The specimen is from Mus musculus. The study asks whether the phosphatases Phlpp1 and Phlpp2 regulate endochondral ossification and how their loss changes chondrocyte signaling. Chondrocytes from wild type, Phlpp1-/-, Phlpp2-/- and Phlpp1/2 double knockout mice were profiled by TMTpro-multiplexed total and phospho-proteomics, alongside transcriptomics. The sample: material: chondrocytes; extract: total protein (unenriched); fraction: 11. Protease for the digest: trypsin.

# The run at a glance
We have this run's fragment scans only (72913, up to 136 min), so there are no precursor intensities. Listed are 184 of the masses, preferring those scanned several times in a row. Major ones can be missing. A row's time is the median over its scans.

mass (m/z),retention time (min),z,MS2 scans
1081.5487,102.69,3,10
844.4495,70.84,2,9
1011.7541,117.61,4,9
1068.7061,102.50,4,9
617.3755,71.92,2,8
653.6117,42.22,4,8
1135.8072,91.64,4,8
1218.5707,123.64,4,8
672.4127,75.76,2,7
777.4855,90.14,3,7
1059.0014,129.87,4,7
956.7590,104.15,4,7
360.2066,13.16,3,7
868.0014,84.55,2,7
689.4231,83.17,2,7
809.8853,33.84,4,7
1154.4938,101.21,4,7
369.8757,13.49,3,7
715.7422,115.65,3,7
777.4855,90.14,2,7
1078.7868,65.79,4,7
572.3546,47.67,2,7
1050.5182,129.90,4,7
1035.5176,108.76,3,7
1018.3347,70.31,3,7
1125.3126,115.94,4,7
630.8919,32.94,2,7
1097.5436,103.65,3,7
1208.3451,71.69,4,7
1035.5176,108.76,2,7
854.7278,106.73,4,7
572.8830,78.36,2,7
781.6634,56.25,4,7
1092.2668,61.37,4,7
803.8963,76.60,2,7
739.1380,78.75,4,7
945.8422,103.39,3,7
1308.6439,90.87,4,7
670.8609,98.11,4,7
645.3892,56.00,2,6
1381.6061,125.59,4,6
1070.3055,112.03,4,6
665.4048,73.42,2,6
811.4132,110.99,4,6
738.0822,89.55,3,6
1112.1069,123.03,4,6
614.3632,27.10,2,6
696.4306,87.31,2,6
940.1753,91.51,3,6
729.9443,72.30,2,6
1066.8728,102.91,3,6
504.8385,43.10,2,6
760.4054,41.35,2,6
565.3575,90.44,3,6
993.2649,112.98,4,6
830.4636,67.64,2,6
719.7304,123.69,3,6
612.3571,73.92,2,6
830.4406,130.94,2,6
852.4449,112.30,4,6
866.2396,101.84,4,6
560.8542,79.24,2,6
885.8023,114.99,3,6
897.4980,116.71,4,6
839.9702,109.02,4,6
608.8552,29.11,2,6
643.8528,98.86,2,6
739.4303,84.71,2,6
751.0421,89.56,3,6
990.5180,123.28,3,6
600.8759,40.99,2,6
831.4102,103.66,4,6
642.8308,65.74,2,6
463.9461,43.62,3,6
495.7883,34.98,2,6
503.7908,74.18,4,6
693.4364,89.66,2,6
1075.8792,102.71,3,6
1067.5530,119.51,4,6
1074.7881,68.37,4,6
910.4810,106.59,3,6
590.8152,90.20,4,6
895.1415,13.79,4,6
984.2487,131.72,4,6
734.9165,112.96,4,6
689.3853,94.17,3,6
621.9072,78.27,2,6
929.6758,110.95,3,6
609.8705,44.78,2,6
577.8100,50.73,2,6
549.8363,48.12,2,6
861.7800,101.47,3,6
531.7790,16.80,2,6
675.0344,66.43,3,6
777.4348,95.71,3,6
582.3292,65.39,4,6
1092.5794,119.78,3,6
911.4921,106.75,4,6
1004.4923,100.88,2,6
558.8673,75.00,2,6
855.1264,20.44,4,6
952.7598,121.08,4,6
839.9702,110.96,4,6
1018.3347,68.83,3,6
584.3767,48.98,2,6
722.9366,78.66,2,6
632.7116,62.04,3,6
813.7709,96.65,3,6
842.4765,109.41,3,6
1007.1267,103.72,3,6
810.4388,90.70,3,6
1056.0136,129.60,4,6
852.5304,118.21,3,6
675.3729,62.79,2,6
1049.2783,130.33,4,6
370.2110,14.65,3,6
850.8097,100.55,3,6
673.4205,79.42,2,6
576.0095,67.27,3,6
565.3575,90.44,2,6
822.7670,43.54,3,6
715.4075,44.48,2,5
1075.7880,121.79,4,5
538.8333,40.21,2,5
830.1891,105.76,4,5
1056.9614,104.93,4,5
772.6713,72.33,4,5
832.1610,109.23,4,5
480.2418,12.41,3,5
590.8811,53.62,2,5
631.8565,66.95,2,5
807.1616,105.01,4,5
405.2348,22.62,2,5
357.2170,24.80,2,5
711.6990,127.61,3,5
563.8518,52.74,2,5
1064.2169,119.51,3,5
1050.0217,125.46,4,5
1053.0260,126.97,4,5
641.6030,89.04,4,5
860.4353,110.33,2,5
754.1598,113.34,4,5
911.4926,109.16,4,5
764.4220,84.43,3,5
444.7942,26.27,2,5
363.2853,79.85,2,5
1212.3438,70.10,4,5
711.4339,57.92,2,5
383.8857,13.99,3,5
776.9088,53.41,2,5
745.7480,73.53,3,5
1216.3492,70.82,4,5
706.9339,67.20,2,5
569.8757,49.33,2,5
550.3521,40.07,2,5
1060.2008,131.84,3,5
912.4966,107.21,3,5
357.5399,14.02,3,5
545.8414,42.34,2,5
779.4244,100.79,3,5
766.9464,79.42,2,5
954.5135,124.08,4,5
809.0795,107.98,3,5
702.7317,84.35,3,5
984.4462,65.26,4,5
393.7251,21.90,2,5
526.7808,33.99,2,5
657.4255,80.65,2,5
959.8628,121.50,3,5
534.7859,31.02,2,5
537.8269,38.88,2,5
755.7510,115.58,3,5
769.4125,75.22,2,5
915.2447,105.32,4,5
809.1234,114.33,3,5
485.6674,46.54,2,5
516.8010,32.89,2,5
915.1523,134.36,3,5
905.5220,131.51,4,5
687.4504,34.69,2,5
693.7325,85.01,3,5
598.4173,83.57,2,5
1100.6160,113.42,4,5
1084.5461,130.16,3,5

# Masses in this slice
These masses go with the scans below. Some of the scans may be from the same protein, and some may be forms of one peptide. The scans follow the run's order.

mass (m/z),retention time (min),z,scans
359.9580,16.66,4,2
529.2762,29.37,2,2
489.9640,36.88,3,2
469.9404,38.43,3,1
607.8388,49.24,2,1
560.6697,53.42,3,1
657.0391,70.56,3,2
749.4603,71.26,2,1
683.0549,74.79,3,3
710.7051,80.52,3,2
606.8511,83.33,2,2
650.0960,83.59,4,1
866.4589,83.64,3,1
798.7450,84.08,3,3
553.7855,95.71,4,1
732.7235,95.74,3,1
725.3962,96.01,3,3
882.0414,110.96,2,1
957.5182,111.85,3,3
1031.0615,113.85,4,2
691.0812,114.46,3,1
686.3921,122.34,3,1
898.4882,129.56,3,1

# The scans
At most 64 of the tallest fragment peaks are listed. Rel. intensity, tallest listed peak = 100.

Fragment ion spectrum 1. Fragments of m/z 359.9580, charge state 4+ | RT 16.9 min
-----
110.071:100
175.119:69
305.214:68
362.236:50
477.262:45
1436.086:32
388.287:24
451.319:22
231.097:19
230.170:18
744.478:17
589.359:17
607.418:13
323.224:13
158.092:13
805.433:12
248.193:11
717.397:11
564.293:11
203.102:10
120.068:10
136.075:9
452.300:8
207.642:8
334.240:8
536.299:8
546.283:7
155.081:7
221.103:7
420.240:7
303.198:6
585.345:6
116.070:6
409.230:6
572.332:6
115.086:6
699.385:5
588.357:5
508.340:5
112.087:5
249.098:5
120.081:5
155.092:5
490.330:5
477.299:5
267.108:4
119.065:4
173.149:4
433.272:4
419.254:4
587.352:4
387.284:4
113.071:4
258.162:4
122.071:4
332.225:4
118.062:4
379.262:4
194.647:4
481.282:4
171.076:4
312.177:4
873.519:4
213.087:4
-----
Putative IDs:
1) [TMTpro]-GDSEHK[TMTpro]R - near certain, 99%
Protein: Myosin-9 (Myh9, Q8VDD5)
Ion assignments:
110.071,imm(H)
175.119,y1
305.214,intact tag
362.236,b1
477.262,b2
744.478,y3
607.418,y2
158.092,y1-NH3
564.293,b3
334.240,a1
536.299,a3
546.283,b3-H2O
112.087,imm(R-NH3)
249.098,internal EH-H2O
267.108,internal EH
873.519,y4

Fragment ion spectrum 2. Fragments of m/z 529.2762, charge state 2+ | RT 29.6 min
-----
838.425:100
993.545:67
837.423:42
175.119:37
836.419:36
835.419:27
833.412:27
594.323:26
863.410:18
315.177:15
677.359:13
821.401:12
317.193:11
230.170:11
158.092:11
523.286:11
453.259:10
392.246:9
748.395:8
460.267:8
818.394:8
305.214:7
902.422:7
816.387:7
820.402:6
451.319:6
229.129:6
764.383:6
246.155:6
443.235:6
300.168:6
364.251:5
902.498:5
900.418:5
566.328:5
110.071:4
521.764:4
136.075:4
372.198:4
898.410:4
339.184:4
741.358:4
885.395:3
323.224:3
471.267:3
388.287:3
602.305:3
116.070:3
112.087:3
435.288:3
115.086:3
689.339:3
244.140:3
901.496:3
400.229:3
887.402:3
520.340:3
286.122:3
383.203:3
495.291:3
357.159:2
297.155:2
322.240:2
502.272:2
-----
Putative IDs:
1) [TMTpro]-SMAM[Oxidation]AAR - near certain, 98%
Protein: Myosin-9 (Myh9, Q8VDD5)
Ion assignments:
175.119,y1
594.323,b3
677.359,b4-CH4SO
317.193,y3
158.092,y1-NH3
523.286,b2
392.246,b1
748.395,b5-CH4SO
305.214,intact tag
229.129,y2-NH3
246.155,y2
300.168,y3-NH3
364.251,a1
566.328,a3
741.358,b4
471.267,y5-CH4SO
602.305,y6-CH4SO
112.087,imm(R-NH3)
400.229,y4-CH4SO
495.291,a2

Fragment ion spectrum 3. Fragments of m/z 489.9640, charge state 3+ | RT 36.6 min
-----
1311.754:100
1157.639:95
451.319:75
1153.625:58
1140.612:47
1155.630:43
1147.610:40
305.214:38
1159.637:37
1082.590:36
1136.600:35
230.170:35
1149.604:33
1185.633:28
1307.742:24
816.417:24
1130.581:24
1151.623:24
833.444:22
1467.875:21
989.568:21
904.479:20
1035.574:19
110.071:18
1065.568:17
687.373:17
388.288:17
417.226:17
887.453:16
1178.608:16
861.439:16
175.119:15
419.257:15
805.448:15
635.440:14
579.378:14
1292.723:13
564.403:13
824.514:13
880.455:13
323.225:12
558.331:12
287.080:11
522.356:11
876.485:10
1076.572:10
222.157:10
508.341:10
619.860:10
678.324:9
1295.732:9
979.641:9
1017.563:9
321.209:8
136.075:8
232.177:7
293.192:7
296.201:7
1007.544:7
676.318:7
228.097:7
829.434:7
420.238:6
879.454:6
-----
Putative IDs:
1) [TMTpro]-NREEAIK[TMTpro] - near certain, 99%
Protein: Myosin-9 (Myh9, Q8VDD5)
Ion assignments:
451.319,y1
305.214,intact tag
816.417,b4-NH3
833.444,b4
1467.875,p
989.568,a6
904.479,b5
687.373,b3-NH3
417.226,b4++
887.453,b5-NH3
419.257,b1
805.448,a4
635.440,y3
564.403,y2
558.331,b2-NH3
876.485,a5
1017.563,b6

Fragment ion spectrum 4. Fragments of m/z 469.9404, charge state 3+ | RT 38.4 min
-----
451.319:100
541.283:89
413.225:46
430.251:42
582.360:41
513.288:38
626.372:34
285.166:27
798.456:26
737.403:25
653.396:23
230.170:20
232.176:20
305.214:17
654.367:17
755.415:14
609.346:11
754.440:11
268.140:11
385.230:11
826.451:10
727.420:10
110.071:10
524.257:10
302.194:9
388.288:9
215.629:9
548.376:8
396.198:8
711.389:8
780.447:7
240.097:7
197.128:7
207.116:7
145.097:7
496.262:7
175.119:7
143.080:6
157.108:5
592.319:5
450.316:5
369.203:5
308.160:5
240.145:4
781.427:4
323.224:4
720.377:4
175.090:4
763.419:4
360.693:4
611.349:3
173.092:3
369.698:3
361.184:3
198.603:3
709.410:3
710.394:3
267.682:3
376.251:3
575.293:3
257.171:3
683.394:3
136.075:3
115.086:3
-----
Putative IDs:
1) RQQQLTAMK[TMTpro] - near certain, 99%
Protein: Myosin-9 (Myh9, Q8VDD5) (or a close relative)
Ion assignments:
451.319,y1
541.283,b4
413.225,b3
582.360,y2
513.288,a4
626.372,a5
285.166,b2
798.456,a7
737.403,b6-H2O
653.396,y3
305.214,intact tag
654.367,b5
755.415,b6
754.440,y4
268.140,b2-NH3
385.230,a3
826.451,b7
727.420,a6
524.257,b4-NH3
396.198,b3-NH3
207.116,b3++
145.097,internal TA-CO
369.203,b6-H2O++
173.092,internal TA
369.698,b6-NH3++
198.603,b3-NH3++
257.171,a2

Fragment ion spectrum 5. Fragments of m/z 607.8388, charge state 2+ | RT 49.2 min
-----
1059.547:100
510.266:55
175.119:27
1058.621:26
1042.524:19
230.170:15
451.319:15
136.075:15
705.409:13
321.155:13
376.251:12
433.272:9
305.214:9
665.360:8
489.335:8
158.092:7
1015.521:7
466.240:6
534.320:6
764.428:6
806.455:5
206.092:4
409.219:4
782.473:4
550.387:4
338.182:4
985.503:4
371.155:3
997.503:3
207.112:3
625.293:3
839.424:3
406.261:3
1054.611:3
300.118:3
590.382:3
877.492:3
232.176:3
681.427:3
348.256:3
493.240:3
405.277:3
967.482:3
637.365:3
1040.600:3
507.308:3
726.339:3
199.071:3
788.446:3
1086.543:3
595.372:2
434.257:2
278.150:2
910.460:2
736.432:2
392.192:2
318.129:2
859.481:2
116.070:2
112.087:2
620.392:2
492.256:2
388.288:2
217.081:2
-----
Putative IDs:
1) [TMTpro]-AITDTAYR - near certain, 99%
Protein: Myosin-9 (Myh9, Q8VDD5)
Ion assignments:
510.266,y4
175.119,y1
136.075,imm(Y)
705.409,b4
321.155,y2-NH3
376.251,b1
305.214,intact tag
489.335,b2
158.092,y1-NH3
806.455,b5
409.219,y3
338.182,y2
625.293,y5
839.424,y7
300.118,internal TDT-H2O
590.382,b3
877.492,b6
348.256,a1
493.240,y4-NH3
726.339,y6
788.446,b5-H2O
392.192,y3-NH3
318.129,internal TDT
859.481,b6-H2O
112.087,imm(R-NH3)
492.256,y4-H2O

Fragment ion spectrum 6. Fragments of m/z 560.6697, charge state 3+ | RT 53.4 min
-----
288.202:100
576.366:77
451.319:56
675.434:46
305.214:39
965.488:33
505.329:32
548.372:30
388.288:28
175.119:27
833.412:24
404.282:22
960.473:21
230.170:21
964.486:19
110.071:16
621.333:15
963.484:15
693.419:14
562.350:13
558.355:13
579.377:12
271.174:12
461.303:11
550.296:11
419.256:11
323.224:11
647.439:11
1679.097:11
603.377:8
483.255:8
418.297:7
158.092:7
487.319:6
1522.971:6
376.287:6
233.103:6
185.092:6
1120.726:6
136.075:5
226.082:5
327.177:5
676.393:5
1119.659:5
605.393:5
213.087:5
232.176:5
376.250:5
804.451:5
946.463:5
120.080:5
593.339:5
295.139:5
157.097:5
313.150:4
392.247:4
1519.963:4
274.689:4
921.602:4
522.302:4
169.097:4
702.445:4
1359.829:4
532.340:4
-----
Putative IDs:
1) [TMTpro]-VTAVPSQNQK[TMTpro] - near certain, 99%
Protein: Transmembrane protein 214 (Tmem214, Q8BM55)
Ion assignments:
576.366,b3
451.319,y1
675.434,b4
305.214,intact tag
505.329,b2
548.372,a3
404.282,b1
693.419,y3
562.350,y2-NH3
558.355,b3-H2O
579.377,y2
647.439,a4
487.319,b2-H2O
376.287,a1
676.393,y3-NH3
804.451,y4-NH3
295.139,internal PSQ-H2O
313.150,internal PSQ

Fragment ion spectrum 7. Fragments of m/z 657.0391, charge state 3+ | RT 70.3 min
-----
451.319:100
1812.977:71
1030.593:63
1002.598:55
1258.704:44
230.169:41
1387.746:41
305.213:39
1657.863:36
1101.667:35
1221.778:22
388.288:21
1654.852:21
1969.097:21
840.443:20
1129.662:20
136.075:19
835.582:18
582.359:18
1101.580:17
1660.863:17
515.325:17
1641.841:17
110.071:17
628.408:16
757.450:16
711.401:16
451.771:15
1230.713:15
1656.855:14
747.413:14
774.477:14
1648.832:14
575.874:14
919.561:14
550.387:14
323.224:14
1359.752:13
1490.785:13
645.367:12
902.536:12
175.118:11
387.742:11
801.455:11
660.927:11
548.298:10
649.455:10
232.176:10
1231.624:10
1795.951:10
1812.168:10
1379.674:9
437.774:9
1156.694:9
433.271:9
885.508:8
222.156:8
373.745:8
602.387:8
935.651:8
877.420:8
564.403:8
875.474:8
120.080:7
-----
Putative IDs:
1) [TMTpro]-RALEQQVEEMK[TMTpro] - near certain, 99%
Protein: Myosin-9 (Myh9, Q8VDD5)
Ion assignments:
451.319,y1
1030.593,b6
1002.598,a6
1258.704,b8
1387.746,b9
305.213,intact tag
1101.667,a7
1969.097,p
840.443,y4
1129.662,b7
582.359,y2
515.325,b2-NH3
628.408,b3-NH3
757.450,b4-NH3
711.401,y3
451.771,b5++
1230.713,a8
774.477,b4
323.224,b3++
1359.752,a9
1490.785,y10-H2O
902.536,b5
387.742,b4++
885.508,b5-NH3

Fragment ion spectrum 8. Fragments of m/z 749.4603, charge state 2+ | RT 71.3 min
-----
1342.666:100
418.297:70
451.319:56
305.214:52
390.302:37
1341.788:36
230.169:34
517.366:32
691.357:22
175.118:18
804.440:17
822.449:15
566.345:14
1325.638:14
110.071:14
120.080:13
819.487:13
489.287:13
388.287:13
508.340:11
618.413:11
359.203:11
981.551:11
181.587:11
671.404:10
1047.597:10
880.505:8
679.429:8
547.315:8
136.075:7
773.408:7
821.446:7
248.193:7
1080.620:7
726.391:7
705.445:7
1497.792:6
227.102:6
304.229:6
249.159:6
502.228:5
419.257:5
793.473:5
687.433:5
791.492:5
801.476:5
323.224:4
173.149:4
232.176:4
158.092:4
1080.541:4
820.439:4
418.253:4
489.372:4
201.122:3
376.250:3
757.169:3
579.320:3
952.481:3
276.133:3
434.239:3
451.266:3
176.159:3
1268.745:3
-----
Putative IDs:
1) [TMTpro]-IVTSNLDK[TMTpro] - near certain, 99%
Protein: Transmembrane protein 214 (Tmem214, Q8BM55)
Ion assignments:
418.297,b1
451.319,y1
305.214,intact tag
390.302,a1
517.366,b2
566.345,y2
819.487,b5
618.413,b3
981.551,y6
1047.597,b7
880.505,y5
679.429,y3
1080.620,y7
705.445,b4
793.473,y4
687.433,b4-H2O
791.492,a5
801.476,b5-H2O
489.372,a2
Apparently also in the isolation window: [TMTpro]-NAGPEFQYIR [z=2] - y1 175.118, y3 451.266, b3 547.315, y4 579.320, y5 726.391, b5 773.408, y7 952.481, y9 1080.541

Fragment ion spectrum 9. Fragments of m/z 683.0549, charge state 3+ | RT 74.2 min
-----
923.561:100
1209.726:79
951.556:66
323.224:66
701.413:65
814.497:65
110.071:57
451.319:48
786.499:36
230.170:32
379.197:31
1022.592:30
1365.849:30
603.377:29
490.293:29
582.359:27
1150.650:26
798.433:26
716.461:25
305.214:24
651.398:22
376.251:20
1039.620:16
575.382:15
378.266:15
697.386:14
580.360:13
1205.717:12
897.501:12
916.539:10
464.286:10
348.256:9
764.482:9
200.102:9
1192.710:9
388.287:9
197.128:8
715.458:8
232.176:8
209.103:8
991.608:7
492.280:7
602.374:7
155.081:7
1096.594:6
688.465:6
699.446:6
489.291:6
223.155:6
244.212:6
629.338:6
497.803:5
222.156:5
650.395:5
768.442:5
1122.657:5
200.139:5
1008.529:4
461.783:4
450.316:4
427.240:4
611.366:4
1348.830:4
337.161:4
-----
Putative IDs:
1) [TMTpro]-Q[Ammonia-loss]IATLHAQVTDMK[TMTpro] - likely, 70%
Protein: Myosin-9 (Myh9, Q8VDD5), if the peptide is right
Ion assignments:
923.561,a6
951.556,b6
701.413,b4
814.497,b5
110.071,imm(H)
451.319,y1
786.499,a5
1022.592,b7
582.359,y2
1150.650,b8
798.433,y4
305.214,intact tag
697.386,y3
897.501,y5
1096.594,y7
1122.657,a8
1008.529,y6-NH3
337.161,internal HAQ

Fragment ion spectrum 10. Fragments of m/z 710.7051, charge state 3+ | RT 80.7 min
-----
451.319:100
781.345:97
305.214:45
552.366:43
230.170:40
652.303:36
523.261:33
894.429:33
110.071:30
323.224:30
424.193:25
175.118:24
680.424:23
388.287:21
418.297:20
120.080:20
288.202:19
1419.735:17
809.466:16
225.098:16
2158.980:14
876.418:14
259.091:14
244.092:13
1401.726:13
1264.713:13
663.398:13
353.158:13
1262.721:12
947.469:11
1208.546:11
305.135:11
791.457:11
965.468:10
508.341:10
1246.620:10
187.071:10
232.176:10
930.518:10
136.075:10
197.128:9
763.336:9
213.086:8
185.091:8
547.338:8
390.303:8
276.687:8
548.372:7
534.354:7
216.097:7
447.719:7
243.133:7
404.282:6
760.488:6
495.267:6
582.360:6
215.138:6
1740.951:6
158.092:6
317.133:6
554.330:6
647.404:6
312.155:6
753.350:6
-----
Putative IDs:
1) HSQAVEELADQLEQTK[TMTpro] - near certain, 99%
Protein: Myosin-9 (Myh9, Q8VDD5)
Ion assignments:
451.319,y1
781.345,b7
305.214,intact tag
552.366,y2
652.303,b6
523.261,b5
894.429,b8
110.071,imm(H)
424.193,b4
680.424,y3
809.466,y4
225.098,b2
876.418,b8-H2O
259.091,internal EE
244.092,internal DQ
663.398,y3-NH3
353.158,b3
1208.546,b11
791.457,y4-H2O
965.468,b9
187.071,internal AD
763.336,b7-H2O
276.687,y2++
534.354,y2-H2O
216.097,internal SQ
447.719,b8++
243.133,internal EL
495.267,a5
215.138,internal EL-CO
753.350,a7

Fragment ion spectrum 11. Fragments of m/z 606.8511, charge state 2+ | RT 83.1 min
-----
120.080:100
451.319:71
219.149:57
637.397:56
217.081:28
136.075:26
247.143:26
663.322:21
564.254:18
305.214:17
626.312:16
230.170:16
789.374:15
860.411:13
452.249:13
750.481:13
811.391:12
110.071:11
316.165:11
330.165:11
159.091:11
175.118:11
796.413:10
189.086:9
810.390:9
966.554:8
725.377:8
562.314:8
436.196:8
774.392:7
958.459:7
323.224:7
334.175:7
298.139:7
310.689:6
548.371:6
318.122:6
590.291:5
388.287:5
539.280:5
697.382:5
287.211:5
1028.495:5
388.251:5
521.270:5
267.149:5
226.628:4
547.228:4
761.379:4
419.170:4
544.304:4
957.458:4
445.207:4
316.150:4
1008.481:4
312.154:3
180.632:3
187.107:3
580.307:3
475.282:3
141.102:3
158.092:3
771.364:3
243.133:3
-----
Putative IDs:
1) FVSELWK[TMTpro] - very likely, 95%
Protein: Myosin-9 (Myh9, Q8VDD5)
Ion assignments:
120.080,imm(F)
451.319,y1
219.149,a2
637.397,y2
217.081,internal SE
247.143,b2
305.214,intact tag
750.481,y3
316.165,b3-H2O
330.165,internal SEL
159.091,imm(W)
189.086,internal SE-CO
966.554,y5
334.175,b3
298.139,internal VSE-H2O
445.207,b4-H2O
316.150,internal VSE
312.154,internal SEL-H2O
187.107,internal VS
243.133,internal EL

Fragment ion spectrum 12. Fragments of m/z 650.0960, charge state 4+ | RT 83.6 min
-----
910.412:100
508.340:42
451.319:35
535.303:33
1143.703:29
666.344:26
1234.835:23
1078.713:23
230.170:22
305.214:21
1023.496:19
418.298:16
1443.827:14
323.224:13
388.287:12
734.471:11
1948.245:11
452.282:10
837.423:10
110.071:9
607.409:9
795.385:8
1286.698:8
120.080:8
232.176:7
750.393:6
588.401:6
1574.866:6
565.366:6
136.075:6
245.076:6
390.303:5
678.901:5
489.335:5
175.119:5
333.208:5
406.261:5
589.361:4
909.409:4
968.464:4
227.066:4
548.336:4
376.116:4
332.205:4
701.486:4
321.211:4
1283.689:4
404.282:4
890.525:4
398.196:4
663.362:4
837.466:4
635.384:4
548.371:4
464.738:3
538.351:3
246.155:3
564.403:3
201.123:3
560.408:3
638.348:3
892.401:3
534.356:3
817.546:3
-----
Putative IDs:
1) [TMTpro]-TEMEDLMSSK[TMTpro]DDVGK[TMTpro] - near certain, 99%
Protein: Myosin-9 (Myh9, Q8VDD5)
Ion assignments:
910.412,b5
508.340,y2
451.319,y1
535.303,b2
666.344,b3
305.214,intact tag
1023.496,b6
1443.827,y8
607.409,y3
795.385,b4
750.393,internal SK[TMTpro]DD
1574.866,y9
245.076,internal ED
678.901,y7++
406.261,b1
227.066,internal ED-H2O
548.336,internal K[TMTpro]D
376.116,internal MED
663.362,internal K[TMTpro]DD
837.466,y5
635.384,y6++
638.348,a3
892.401,b5-H2O

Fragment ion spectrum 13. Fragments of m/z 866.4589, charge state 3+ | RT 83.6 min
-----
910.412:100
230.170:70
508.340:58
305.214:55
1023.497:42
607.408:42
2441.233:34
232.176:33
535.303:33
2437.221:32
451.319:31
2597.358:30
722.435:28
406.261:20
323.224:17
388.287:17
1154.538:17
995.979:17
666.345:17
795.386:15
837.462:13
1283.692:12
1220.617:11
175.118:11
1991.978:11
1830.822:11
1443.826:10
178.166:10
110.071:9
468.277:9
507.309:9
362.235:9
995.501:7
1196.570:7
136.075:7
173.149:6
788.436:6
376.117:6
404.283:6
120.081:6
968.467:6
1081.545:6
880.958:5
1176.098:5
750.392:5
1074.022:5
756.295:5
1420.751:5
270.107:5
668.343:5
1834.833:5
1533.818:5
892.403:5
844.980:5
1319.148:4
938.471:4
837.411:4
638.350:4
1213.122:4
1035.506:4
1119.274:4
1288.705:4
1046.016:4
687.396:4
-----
The same neutral mass as scan 12, at another charge and at about the same time. The peaks in common include that scan's b4, b5, b6, y1, y2, y3, y5 and y8.
Putative IDs:
1) [TMTpro]-TEMEDLMSSK[TMTpro]DDVGK[TMTpro] - near certain, 99%
Protein: Myosin-9 (Myh9, Q8VDD5)
Ion assignments:
910.412,b5
508.340,y2
305.214,intact tag
1023.497,b6
607.408,y3
535.303,b2
451.319,y1
2597.358,p
722.435,y4
406.261,b1
1154.538,b7
995.979,b12++
666.345,b3
795.386,b4
837.462,y5
1443.826,y8
507.309,a2
995.501,a6
376.117,internal MED
880.958,b10++
750.392,internal SK[TMTpro]DD
1074.022,b14++
892.403,b5-H2O
938.471,b11++
638.350,a3

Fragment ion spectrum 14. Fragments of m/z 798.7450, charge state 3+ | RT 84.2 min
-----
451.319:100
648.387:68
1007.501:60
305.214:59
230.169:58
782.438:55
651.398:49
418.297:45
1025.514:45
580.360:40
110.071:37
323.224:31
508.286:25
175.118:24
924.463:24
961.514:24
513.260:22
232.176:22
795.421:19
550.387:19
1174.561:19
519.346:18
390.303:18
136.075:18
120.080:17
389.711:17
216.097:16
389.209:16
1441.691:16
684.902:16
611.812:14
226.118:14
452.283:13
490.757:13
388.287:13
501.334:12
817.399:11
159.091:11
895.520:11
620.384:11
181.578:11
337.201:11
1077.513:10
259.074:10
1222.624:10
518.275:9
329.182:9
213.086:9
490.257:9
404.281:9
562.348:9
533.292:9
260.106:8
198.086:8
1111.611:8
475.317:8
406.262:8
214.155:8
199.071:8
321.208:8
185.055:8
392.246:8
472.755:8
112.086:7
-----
Putative IDs:
1) [TMTpro]-LTEM[Oxidation]ETMQSQLMAEK[TMTpro] - near certain, 99%
Protein: Myosin-9 (Myh9, Q8VDD5)
Ion assignments:
451.319,y1
648.387,b3
1007.501,b6-H2O
305.214,intact tag
782.438,y4
651.398,y3
418.297,b1
1025.514,b6
580.360,y2
924.463,b5
961.514,b6-CH4SO
795.421,b4
519.346,b2
390.303,a1
216.097,internal QS
501.334,b2-H2O
895.520,y5
329.182,internal SQL
562.348,y2-H2O
260.106,internal MQ
198.086,internal QS-H2O

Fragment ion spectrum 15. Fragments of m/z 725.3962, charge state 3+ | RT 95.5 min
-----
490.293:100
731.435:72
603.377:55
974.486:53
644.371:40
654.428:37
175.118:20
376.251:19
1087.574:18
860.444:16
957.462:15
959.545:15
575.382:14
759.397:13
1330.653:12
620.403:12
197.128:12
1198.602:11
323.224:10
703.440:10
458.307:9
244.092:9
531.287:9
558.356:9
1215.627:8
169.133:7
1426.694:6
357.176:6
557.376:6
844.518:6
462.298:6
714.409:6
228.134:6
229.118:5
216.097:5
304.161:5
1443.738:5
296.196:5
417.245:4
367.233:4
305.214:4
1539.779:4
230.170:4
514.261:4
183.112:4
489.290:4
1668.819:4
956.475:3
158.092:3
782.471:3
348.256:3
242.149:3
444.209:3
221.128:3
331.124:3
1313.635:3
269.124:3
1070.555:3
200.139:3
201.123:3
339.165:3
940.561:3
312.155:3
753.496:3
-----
Putative IDs:
1) [TMTpro]-ANLQIDQINTDLNLER - near certain, 99%
Protein: Myosin-9 (Myh9, Q8VDD5)
Ion assignments:
490.293,b2
731.435,b4
603.377,b3
974.486,y8
644.371,y5
175.118,y1
376.251,b1
1087.574,y9
860.444,y7
957.462,y8-NH3
959.545,b6
575.382,a3
759.397,y6
1330.653,y11
1198.602,y10-NH3
703.440,a4
244.092,internal DQ
531.287,y4
1215.627,y10
357.176,internal QID
844.518,b5
462.298,a2
714.409,b4-NH3
228.134,internal NL
229.118,internal ID
216.097,internal NT
304.161,y2
1443.738,y12
417.245,y3
305.214,intact tag
514.261,y4-NH3
956.475,y8-H2O
158.092,y1-NH3
348.256,a1
242.149,internal LQ
444.209,internal INTD
331.124,internal NTD
1313.635,y11-NH3
200.139,internal NL-CO
201.123,internal ID-CO
Apparently also in the isolation window: [TMTpro]-TFSHELSDFGLESTTGEVPVVAIR [z=4] - y4 458.307, y5 557.376, y6 654.428, y7 753.496

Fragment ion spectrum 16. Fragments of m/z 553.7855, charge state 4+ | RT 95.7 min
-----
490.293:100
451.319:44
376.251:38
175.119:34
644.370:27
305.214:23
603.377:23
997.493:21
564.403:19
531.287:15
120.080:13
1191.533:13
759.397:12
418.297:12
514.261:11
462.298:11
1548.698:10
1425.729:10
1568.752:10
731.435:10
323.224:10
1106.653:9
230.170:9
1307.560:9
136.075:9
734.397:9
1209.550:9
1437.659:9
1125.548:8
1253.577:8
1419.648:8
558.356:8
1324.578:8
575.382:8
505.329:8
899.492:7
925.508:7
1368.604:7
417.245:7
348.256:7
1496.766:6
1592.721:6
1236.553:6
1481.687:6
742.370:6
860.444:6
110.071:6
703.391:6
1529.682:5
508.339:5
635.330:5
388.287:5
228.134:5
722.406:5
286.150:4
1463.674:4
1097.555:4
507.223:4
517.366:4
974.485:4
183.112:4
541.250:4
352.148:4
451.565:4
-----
Compared with scan 15, this peptide measures about 37.95 Da heavier. The peaks in common include scan 15's b4, y1, y3, y4, y5, y6, y7 and y8. Shifted by that mass: that scan's b6 to 997.493, y11 to 1368.604, y12 to 1481.687.
Putative IDs:
1) [TMTpro]-ANLQIDQINTDLNLER + a calcium ion in place of two protons (+37.947 Da) (site open) - very likely, 90%
Protein: Myosin-9 (Myh9, Q8VDD5)
Ion assignments:
490.293,b2
376.251,b1
175.119,y1
644.370,y5
305.214,intact tag
603.377,b3
997.493,b6
531.287,y4
759.397,y6
514.261,y4-NH3
462.298,a2
1568.752,b11
731.435,b4
1125.548,b7
575.382,a3
1368.604,y11
417.245,y3
348.256,a1
1592.721,y13-NH3
1481.687,y12
742.370,y6-NH3
860.444,y7
228.134,internal NL
286.150,y2-H2O
1463.674,y12-H2O
1097.555,a7
974.485,y8

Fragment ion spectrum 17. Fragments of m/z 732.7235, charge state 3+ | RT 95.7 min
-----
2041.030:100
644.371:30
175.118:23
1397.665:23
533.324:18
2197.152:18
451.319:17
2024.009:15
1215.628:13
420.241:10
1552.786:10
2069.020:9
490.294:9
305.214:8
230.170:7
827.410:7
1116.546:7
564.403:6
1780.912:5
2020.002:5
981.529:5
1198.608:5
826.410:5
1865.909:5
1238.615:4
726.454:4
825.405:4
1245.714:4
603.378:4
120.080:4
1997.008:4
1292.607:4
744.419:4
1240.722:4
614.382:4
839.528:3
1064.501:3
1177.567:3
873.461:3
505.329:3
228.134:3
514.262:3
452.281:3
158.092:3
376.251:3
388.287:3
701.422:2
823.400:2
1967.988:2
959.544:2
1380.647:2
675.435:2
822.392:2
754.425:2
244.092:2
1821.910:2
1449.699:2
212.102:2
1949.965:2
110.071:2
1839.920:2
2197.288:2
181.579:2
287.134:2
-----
Putative IDs:
1) [TMTpro]-ANLQIDQINTDLNLER and a sodium ion in place of a proton (+21.982 Da), position not fixed by the fragments - toss-up, 40%
Protein: Myosin-9 (Myh9, Q8VDD5), if the peptide is right
Ion assignments:
644.371,y5
175.118,y1
1215.628,y10
1552.786,b11
490.294,b2
305.214,intact tag
981.529,b6
1198.608,y10-NH3
603.378,b3
514.262,y4-NH3
158.092,y1-NH3
376.251,b1
287.134,y2-NH3

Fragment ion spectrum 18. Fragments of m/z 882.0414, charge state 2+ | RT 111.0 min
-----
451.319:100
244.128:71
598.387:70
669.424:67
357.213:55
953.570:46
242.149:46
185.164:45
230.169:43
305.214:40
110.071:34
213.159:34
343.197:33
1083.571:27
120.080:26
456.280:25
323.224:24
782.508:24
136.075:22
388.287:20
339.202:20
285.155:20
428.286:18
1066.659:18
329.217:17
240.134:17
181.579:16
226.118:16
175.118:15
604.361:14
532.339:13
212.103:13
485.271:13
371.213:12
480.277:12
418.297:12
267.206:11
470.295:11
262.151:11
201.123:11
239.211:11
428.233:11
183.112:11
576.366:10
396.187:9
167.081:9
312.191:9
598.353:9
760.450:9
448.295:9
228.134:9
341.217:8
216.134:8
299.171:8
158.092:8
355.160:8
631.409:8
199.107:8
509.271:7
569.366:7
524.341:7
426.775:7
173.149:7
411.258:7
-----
Putative IDs:
1) VISGVLQLGNIAFK[TMTpro] - near certain, 99%
Protein: Myosin-9 (Myh9, Q8VDD5)
Ion assignments:
451.319,y1
244.128,internal SGV
598.387,y2
669.424,y3
357.213,b4
953.570,y6
185.164,a2
305.214,intact tag
213.159,b2
120.080,imm(F)
456.280,b5
782.508,y4
339.202,b4-H2O
285.155,internal LGN
428.286,a5
1066.659,y7
329.217,a4
226.118,internal SGV-H2O
341.217,internal VLQ
299.171,internal QLG
569.366,b6

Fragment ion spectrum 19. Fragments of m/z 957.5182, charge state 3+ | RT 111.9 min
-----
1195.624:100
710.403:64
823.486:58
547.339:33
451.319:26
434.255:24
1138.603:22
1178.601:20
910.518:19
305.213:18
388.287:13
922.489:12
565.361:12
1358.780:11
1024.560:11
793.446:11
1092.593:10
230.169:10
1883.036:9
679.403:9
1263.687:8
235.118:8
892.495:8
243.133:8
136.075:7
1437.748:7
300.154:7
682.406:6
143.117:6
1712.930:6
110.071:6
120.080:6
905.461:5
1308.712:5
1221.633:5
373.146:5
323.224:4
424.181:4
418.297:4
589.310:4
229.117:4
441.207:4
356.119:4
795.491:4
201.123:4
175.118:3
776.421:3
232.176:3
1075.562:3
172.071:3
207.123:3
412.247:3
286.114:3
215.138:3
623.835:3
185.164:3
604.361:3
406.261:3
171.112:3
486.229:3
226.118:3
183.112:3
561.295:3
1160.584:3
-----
Putative IDs:
1) [TMTpro]-ELYLSNNGIEVIEGLENNNK[TMTpro] - near certain, 99%
Protein: Protein phosphatase 1 regulatory subunit 7 (Ppp1r7, Q3UM45)
Ion assignments:
1195.624,b8
710.403,b3
823.486,b4
547.339,b2
451.319,y1
434.255,b1
1138.603,b7
1178.601,b8-NH3
910.518,b5
305.213,intact tag
922.489,y5
565.361,y2
1024.560,b6
793.446,y4
1092.593,y7
679.403,y3
243.133,internal IE
136.075,imm(Y)
1437.748,b10
300.154,internal GIE
682.406,a3
143.117,internal GI-CO
905.461,y5-NH3
1308.712,b9
1221.633,y8
373.146,internal SNNG
229.117,internal EV
795.491,a4
201.123,internal LS
776.421,y4-NH3
1075.562,y7-NH3
172.071,internal NG
286.114,internal NNG
215.138,internal IE-CO
406.261,a1
171.112,internal GI
183.112,internal LS-H2O

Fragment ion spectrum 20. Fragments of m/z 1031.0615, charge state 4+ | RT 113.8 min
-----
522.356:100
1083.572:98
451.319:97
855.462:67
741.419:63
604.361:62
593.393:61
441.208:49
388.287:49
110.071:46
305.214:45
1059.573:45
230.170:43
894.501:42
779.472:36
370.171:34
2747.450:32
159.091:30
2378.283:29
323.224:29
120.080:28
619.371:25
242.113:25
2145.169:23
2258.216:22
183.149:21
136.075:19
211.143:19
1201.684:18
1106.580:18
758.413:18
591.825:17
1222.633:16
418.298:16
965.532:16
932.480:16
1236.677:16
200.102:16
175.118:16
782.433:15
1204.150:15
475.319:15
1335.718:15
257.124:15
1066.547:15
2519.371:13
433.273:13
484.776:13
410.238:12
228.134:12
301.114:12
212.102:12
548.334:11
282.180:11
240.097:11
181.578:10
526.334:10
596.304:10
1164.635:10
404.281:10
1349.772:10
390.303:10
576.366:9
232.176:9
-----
Putative IDs:
1) [Acetyl]-AQQAADK[TMTpro]YLYVDK[TMTpro]NFINNPLAQADWAAK[TMTpro] - near certain, 99%
Protein: Myosin-9 (Myh9, Q8VDD5)
Ion assignments:
522.356,y2
451.319,y1
593.393,y3
441.208,b4
305.214,intact tag
1059.573,b7
894.501,y5
779.472,y4
370.171,b3
2747.450,b18
159.091,imm(W)
120.080,imm(F)
619.371,internal ADK[TMTpro]
242.113,b2
2145.169,b13
183.149,internal PL-CO
136.075,imm(Y)
211.143,internal PL
1222.633,b8
965.532,y6
200.102,internal QA
782.433,internal ADK[TMTpro]Y
1335.718,b9
257.124,internal QQ
2519.371,b16
410.238,internal PLAQ
228.134,internal IN
212.102,internal NP
548.334,internal DK[TMTpro]
282.180,internal PLA
596.304,internal PLAQAD
1164.635,y8
576.366,y3-NH3

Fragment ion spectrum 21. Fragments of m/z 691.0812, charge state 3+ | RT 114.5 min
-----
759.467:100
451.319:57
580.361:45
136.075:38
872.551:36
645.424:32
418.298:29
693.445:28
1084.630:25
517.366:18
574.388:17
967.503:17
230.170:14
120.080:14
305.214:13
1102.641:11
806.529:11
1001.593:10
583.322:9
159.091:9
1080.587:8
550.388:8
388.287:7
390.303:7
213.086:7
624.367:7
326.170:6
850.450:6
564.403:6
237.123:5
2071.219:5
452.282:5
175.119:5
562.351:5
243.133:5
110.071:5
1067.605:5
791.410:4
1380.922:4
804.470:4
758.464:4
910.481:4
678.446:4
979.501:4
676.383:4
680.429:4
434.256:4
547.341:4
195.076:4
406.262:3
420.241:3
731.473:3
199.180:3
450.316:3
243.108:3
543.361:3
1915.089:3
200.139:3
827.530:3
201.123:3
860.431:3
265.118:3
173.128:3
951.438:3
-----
Putative IDs:
1) [TMTpro]-IVGANIETYLLEK[TMTpro] - near certain, 99%
Protein: Myosin-9 (Myh9, Q8VDD5) (or a close relative)
Ion assignments:
759.467,b5
451.319,y1
580.361,y2
136.075,imm(Y)
872.551,b6
645.424,b4
418.298,b1
693.445,y3
1084.630,b8-H2O
517.366,b2
574.388,b3
305.214,intact tag
1102.641,b8
806.529,y4
1001.593,b7
390.303,a1
237.123,internal TY-CO
2071.219,p
562.351,y2-H2O
243.133,internal IE
731.473,a5
243.108,internal GAN
265.118,internal TY

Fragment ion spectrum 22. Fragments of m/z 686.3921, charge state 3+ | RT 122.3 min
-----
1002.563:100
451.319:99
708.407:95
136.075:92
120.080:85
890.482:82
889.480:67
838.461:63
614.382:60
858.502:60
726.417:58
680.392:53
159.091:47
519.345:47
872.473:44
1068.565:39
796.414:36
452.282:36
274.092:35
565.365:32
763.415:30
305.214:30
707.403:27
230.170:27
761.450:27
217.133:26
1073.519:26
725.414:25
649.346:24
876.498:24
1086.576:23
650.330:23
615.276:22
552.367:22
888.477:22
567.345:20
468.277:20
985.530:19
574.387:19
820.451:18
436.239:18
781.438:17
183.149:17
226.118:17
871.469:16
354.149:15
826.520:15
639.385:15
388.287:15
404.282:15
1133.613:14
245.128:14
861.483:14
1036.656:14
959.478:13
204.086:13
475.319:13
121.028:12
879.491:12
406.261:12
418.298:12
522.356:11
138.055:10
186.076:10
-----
Putative IDs:
1) [TMTpro]-FIDTGFTLPFYK[TMTpro] - near certain, 99%
Protein: NEDD4-like E3 ubiquitin-protein ligase WWP2 (Wwp2, Q9DBH0)
Ion assignments:
451.319,y1
136.075,imm(Y)
120.080,imm(F)
838.461,b5
614.382,y2
858.502,y4
680.392,b3
1068.565,b7-H2O
452.282,b1
565.365,b2
305.214,intact tag
761.450,y3
1086.576,b7
985.530,b6
820.451,b5-H2O
781.438,b4

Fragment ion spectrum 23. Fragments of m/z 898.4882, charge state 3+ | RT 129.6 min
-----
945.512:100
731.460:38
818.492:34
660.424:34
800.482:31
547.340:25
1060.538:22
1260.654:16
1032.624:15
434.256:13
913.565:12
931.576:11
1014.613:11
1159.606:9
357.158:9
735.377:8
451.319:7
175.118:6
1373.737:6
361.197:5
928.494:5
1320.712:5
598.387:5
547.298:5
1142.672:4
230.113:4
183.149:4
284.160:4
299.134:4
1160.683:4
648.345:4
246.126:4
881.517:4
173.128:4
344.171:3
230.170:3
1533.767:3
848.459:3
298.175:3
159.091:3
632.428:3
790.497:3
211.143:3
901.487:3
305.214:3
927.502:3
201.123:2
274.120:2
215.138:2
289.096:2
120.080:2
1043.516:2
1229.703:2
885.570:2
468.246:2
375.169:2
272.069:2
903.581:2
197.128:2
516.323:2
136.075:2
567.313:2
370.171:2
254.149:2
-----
Putative IDs:
1) [TMTpro]-ELLASLTQC[Carbamidomethyl]LTVDPLSTSVWR - near certain, 99%
Protein: Transmembrane protein 214 (Tmem214, Q8BM55)
Ion assignments:
945.512,y8
731.460,b4
818.492,b5
660.424,b3
800.482,b5-H2O
547.340,b2
1060.538,y9
1260.654,y11
1032.624,b7
434.256,b1
913.565,b6-H2O
931.576,b6
1014.613,b7-H2O
1159.606,y10
357.158,internal C[Carbamidomethyl]LT-H2O
735.377,y6
175.118,y1
1373.737,y12
361.197,y2
928.494,y8-NH3
1320.712,b9
547.298,y4
1142.672,b8-H2O
230.113,internal TQ
183.149,internal PL-CO
1160.683,b8
648.345,y5
246.126,internal C[Carbamidomethyl]L-CO
173.128,internal SL-CO
344.171,y2-NH3
1533.767,y13
848.459,y7
298.175,internal PLS
159.091,imm(W)
632.428,a3
790.497,a5
211.143,internal PL
305.214,intact tag
927.502,y8-H2O
201.123,internal SL
274.120,internal C[Carbamidomethyl]L
215.138,internal LT
289.096,internal QC[Carbamidomethyl]
1043.516,y9-NH3
375.169,internal C[Carbamidomethyl]LT
903.581,a6
197.128,internal LT-H2O

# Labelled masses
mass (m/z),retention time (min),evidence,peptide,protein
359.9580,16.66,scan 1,[TMTpro]-GDSEHK[TMTpro]R,Myh9
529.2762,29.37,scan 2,[TMTpro]-SMAM[Oxidation]AAR,Myh9
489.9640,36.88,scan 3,[TMTpro]-NREEAIK[TMTpro],Myh9
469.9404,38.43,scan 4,RQQQLTAMK[TMTpro],Myh9 (or a close relative)
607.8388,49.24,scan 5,[TMTpro]-AITDTAYR,Myh9
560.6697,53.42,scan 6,[TMTpro]-VTAVPSQNQK[TMTpro],Tmem214
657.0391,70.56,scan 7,[TMTpro]-RALEQQVEEMK[TMTpro],Myh9
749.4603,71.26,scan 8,[TMTpro]-IVTSNLDK[TMTpro],Tmem214
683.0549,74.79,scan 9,[TMTpro]-Q[Ammonia-loss]IATLHAQVTDMK[TMTpro] (uncertain),"Myh9, if the peptide is right"
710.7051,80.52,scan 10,HSQAVEELADQLEQTK[TMTpro],Myh9
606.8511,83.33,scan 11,FVSELWK[TMTpro],Myh9
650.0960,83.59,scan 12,[TMTpro]-TEMEDLMSSK[TMTpro]DDVGK[TMTpro],Myh9
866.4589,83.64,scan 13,[TMTpro]-TEMEDLMSSK[TMTpro]DDVGK[TMTpro],Myh9
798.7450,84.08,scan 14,[TMTpro]-LTEM[Oxidation]ETMQSQLMAEK[TMTpro],Myh9
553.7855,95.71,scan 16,[TMTpro]-ANLQIDQINTDLNLER with a calcium ion in place of two protons (+37.947 Da); the site is not settled,Myh9
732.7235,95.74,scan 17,[TMTpro]-ANLQIDQINTDLNLER with a sodium ion in place of a proton (+21.982 Da) (unlocalised) (only a guess),"Myh9, if the peptide is right"
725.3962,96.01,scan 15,[TMTpro]-ANLQIDQINTDLNLER,Myh9
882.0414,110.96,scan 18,VISGVLQLGNIAFK[TMTpro],Myh9
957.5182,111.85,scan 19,[TMTpro]-ELYLSNNGIEVIEGLENNNK[TMTpro],Ppp1r7
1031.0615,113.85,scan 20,[Acetyl]-AQQAADK[TMTpro]YLYVDK[TMTpro]NFINNPLAQADWAAK[TMTpro],Myh9
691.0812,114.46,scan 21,[TMTpro]-IVGANIETYLLEK[TMTpro],Myh9 (or a close relative)
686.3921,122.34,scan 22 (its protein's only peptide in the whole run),[TMTpro]-FIDTGFTLPFYK[TMTpro],Wwp2 (rests on one peptide)
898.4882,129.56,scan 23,[TMTpro]-ELLASLTQC[Carbamidomethyl]LTVDPLSTSVWR,Tmem214

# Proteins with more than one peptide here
- Scans 1, 2, 3, 4, 5, 7, 10, 11, 12, 13, 14, 15, 16, 18, 20 and 21: 14 peptides of Myosin-9 (Myh9, Q8VDD5). These scans cover residues 2-29, 152-159, 249-261, 342-355, 607-613, 802-810, 868-882, 1194-1209, 1241-1247, 1504-1518, 1528-1538, 1606-1612, 1632-1638 and 1755-1770 of its 1960 residues. 2 of the peptides could also come from a close relative. Scans 9 and 17 may belong here too.
- Scans 6, 8 and 23: 3 peptides of Transmembrane protein 214 (Tmem214, Q8BM55). These scans cover residues 95-104, 233-240 and 384-404 of its 687 residues.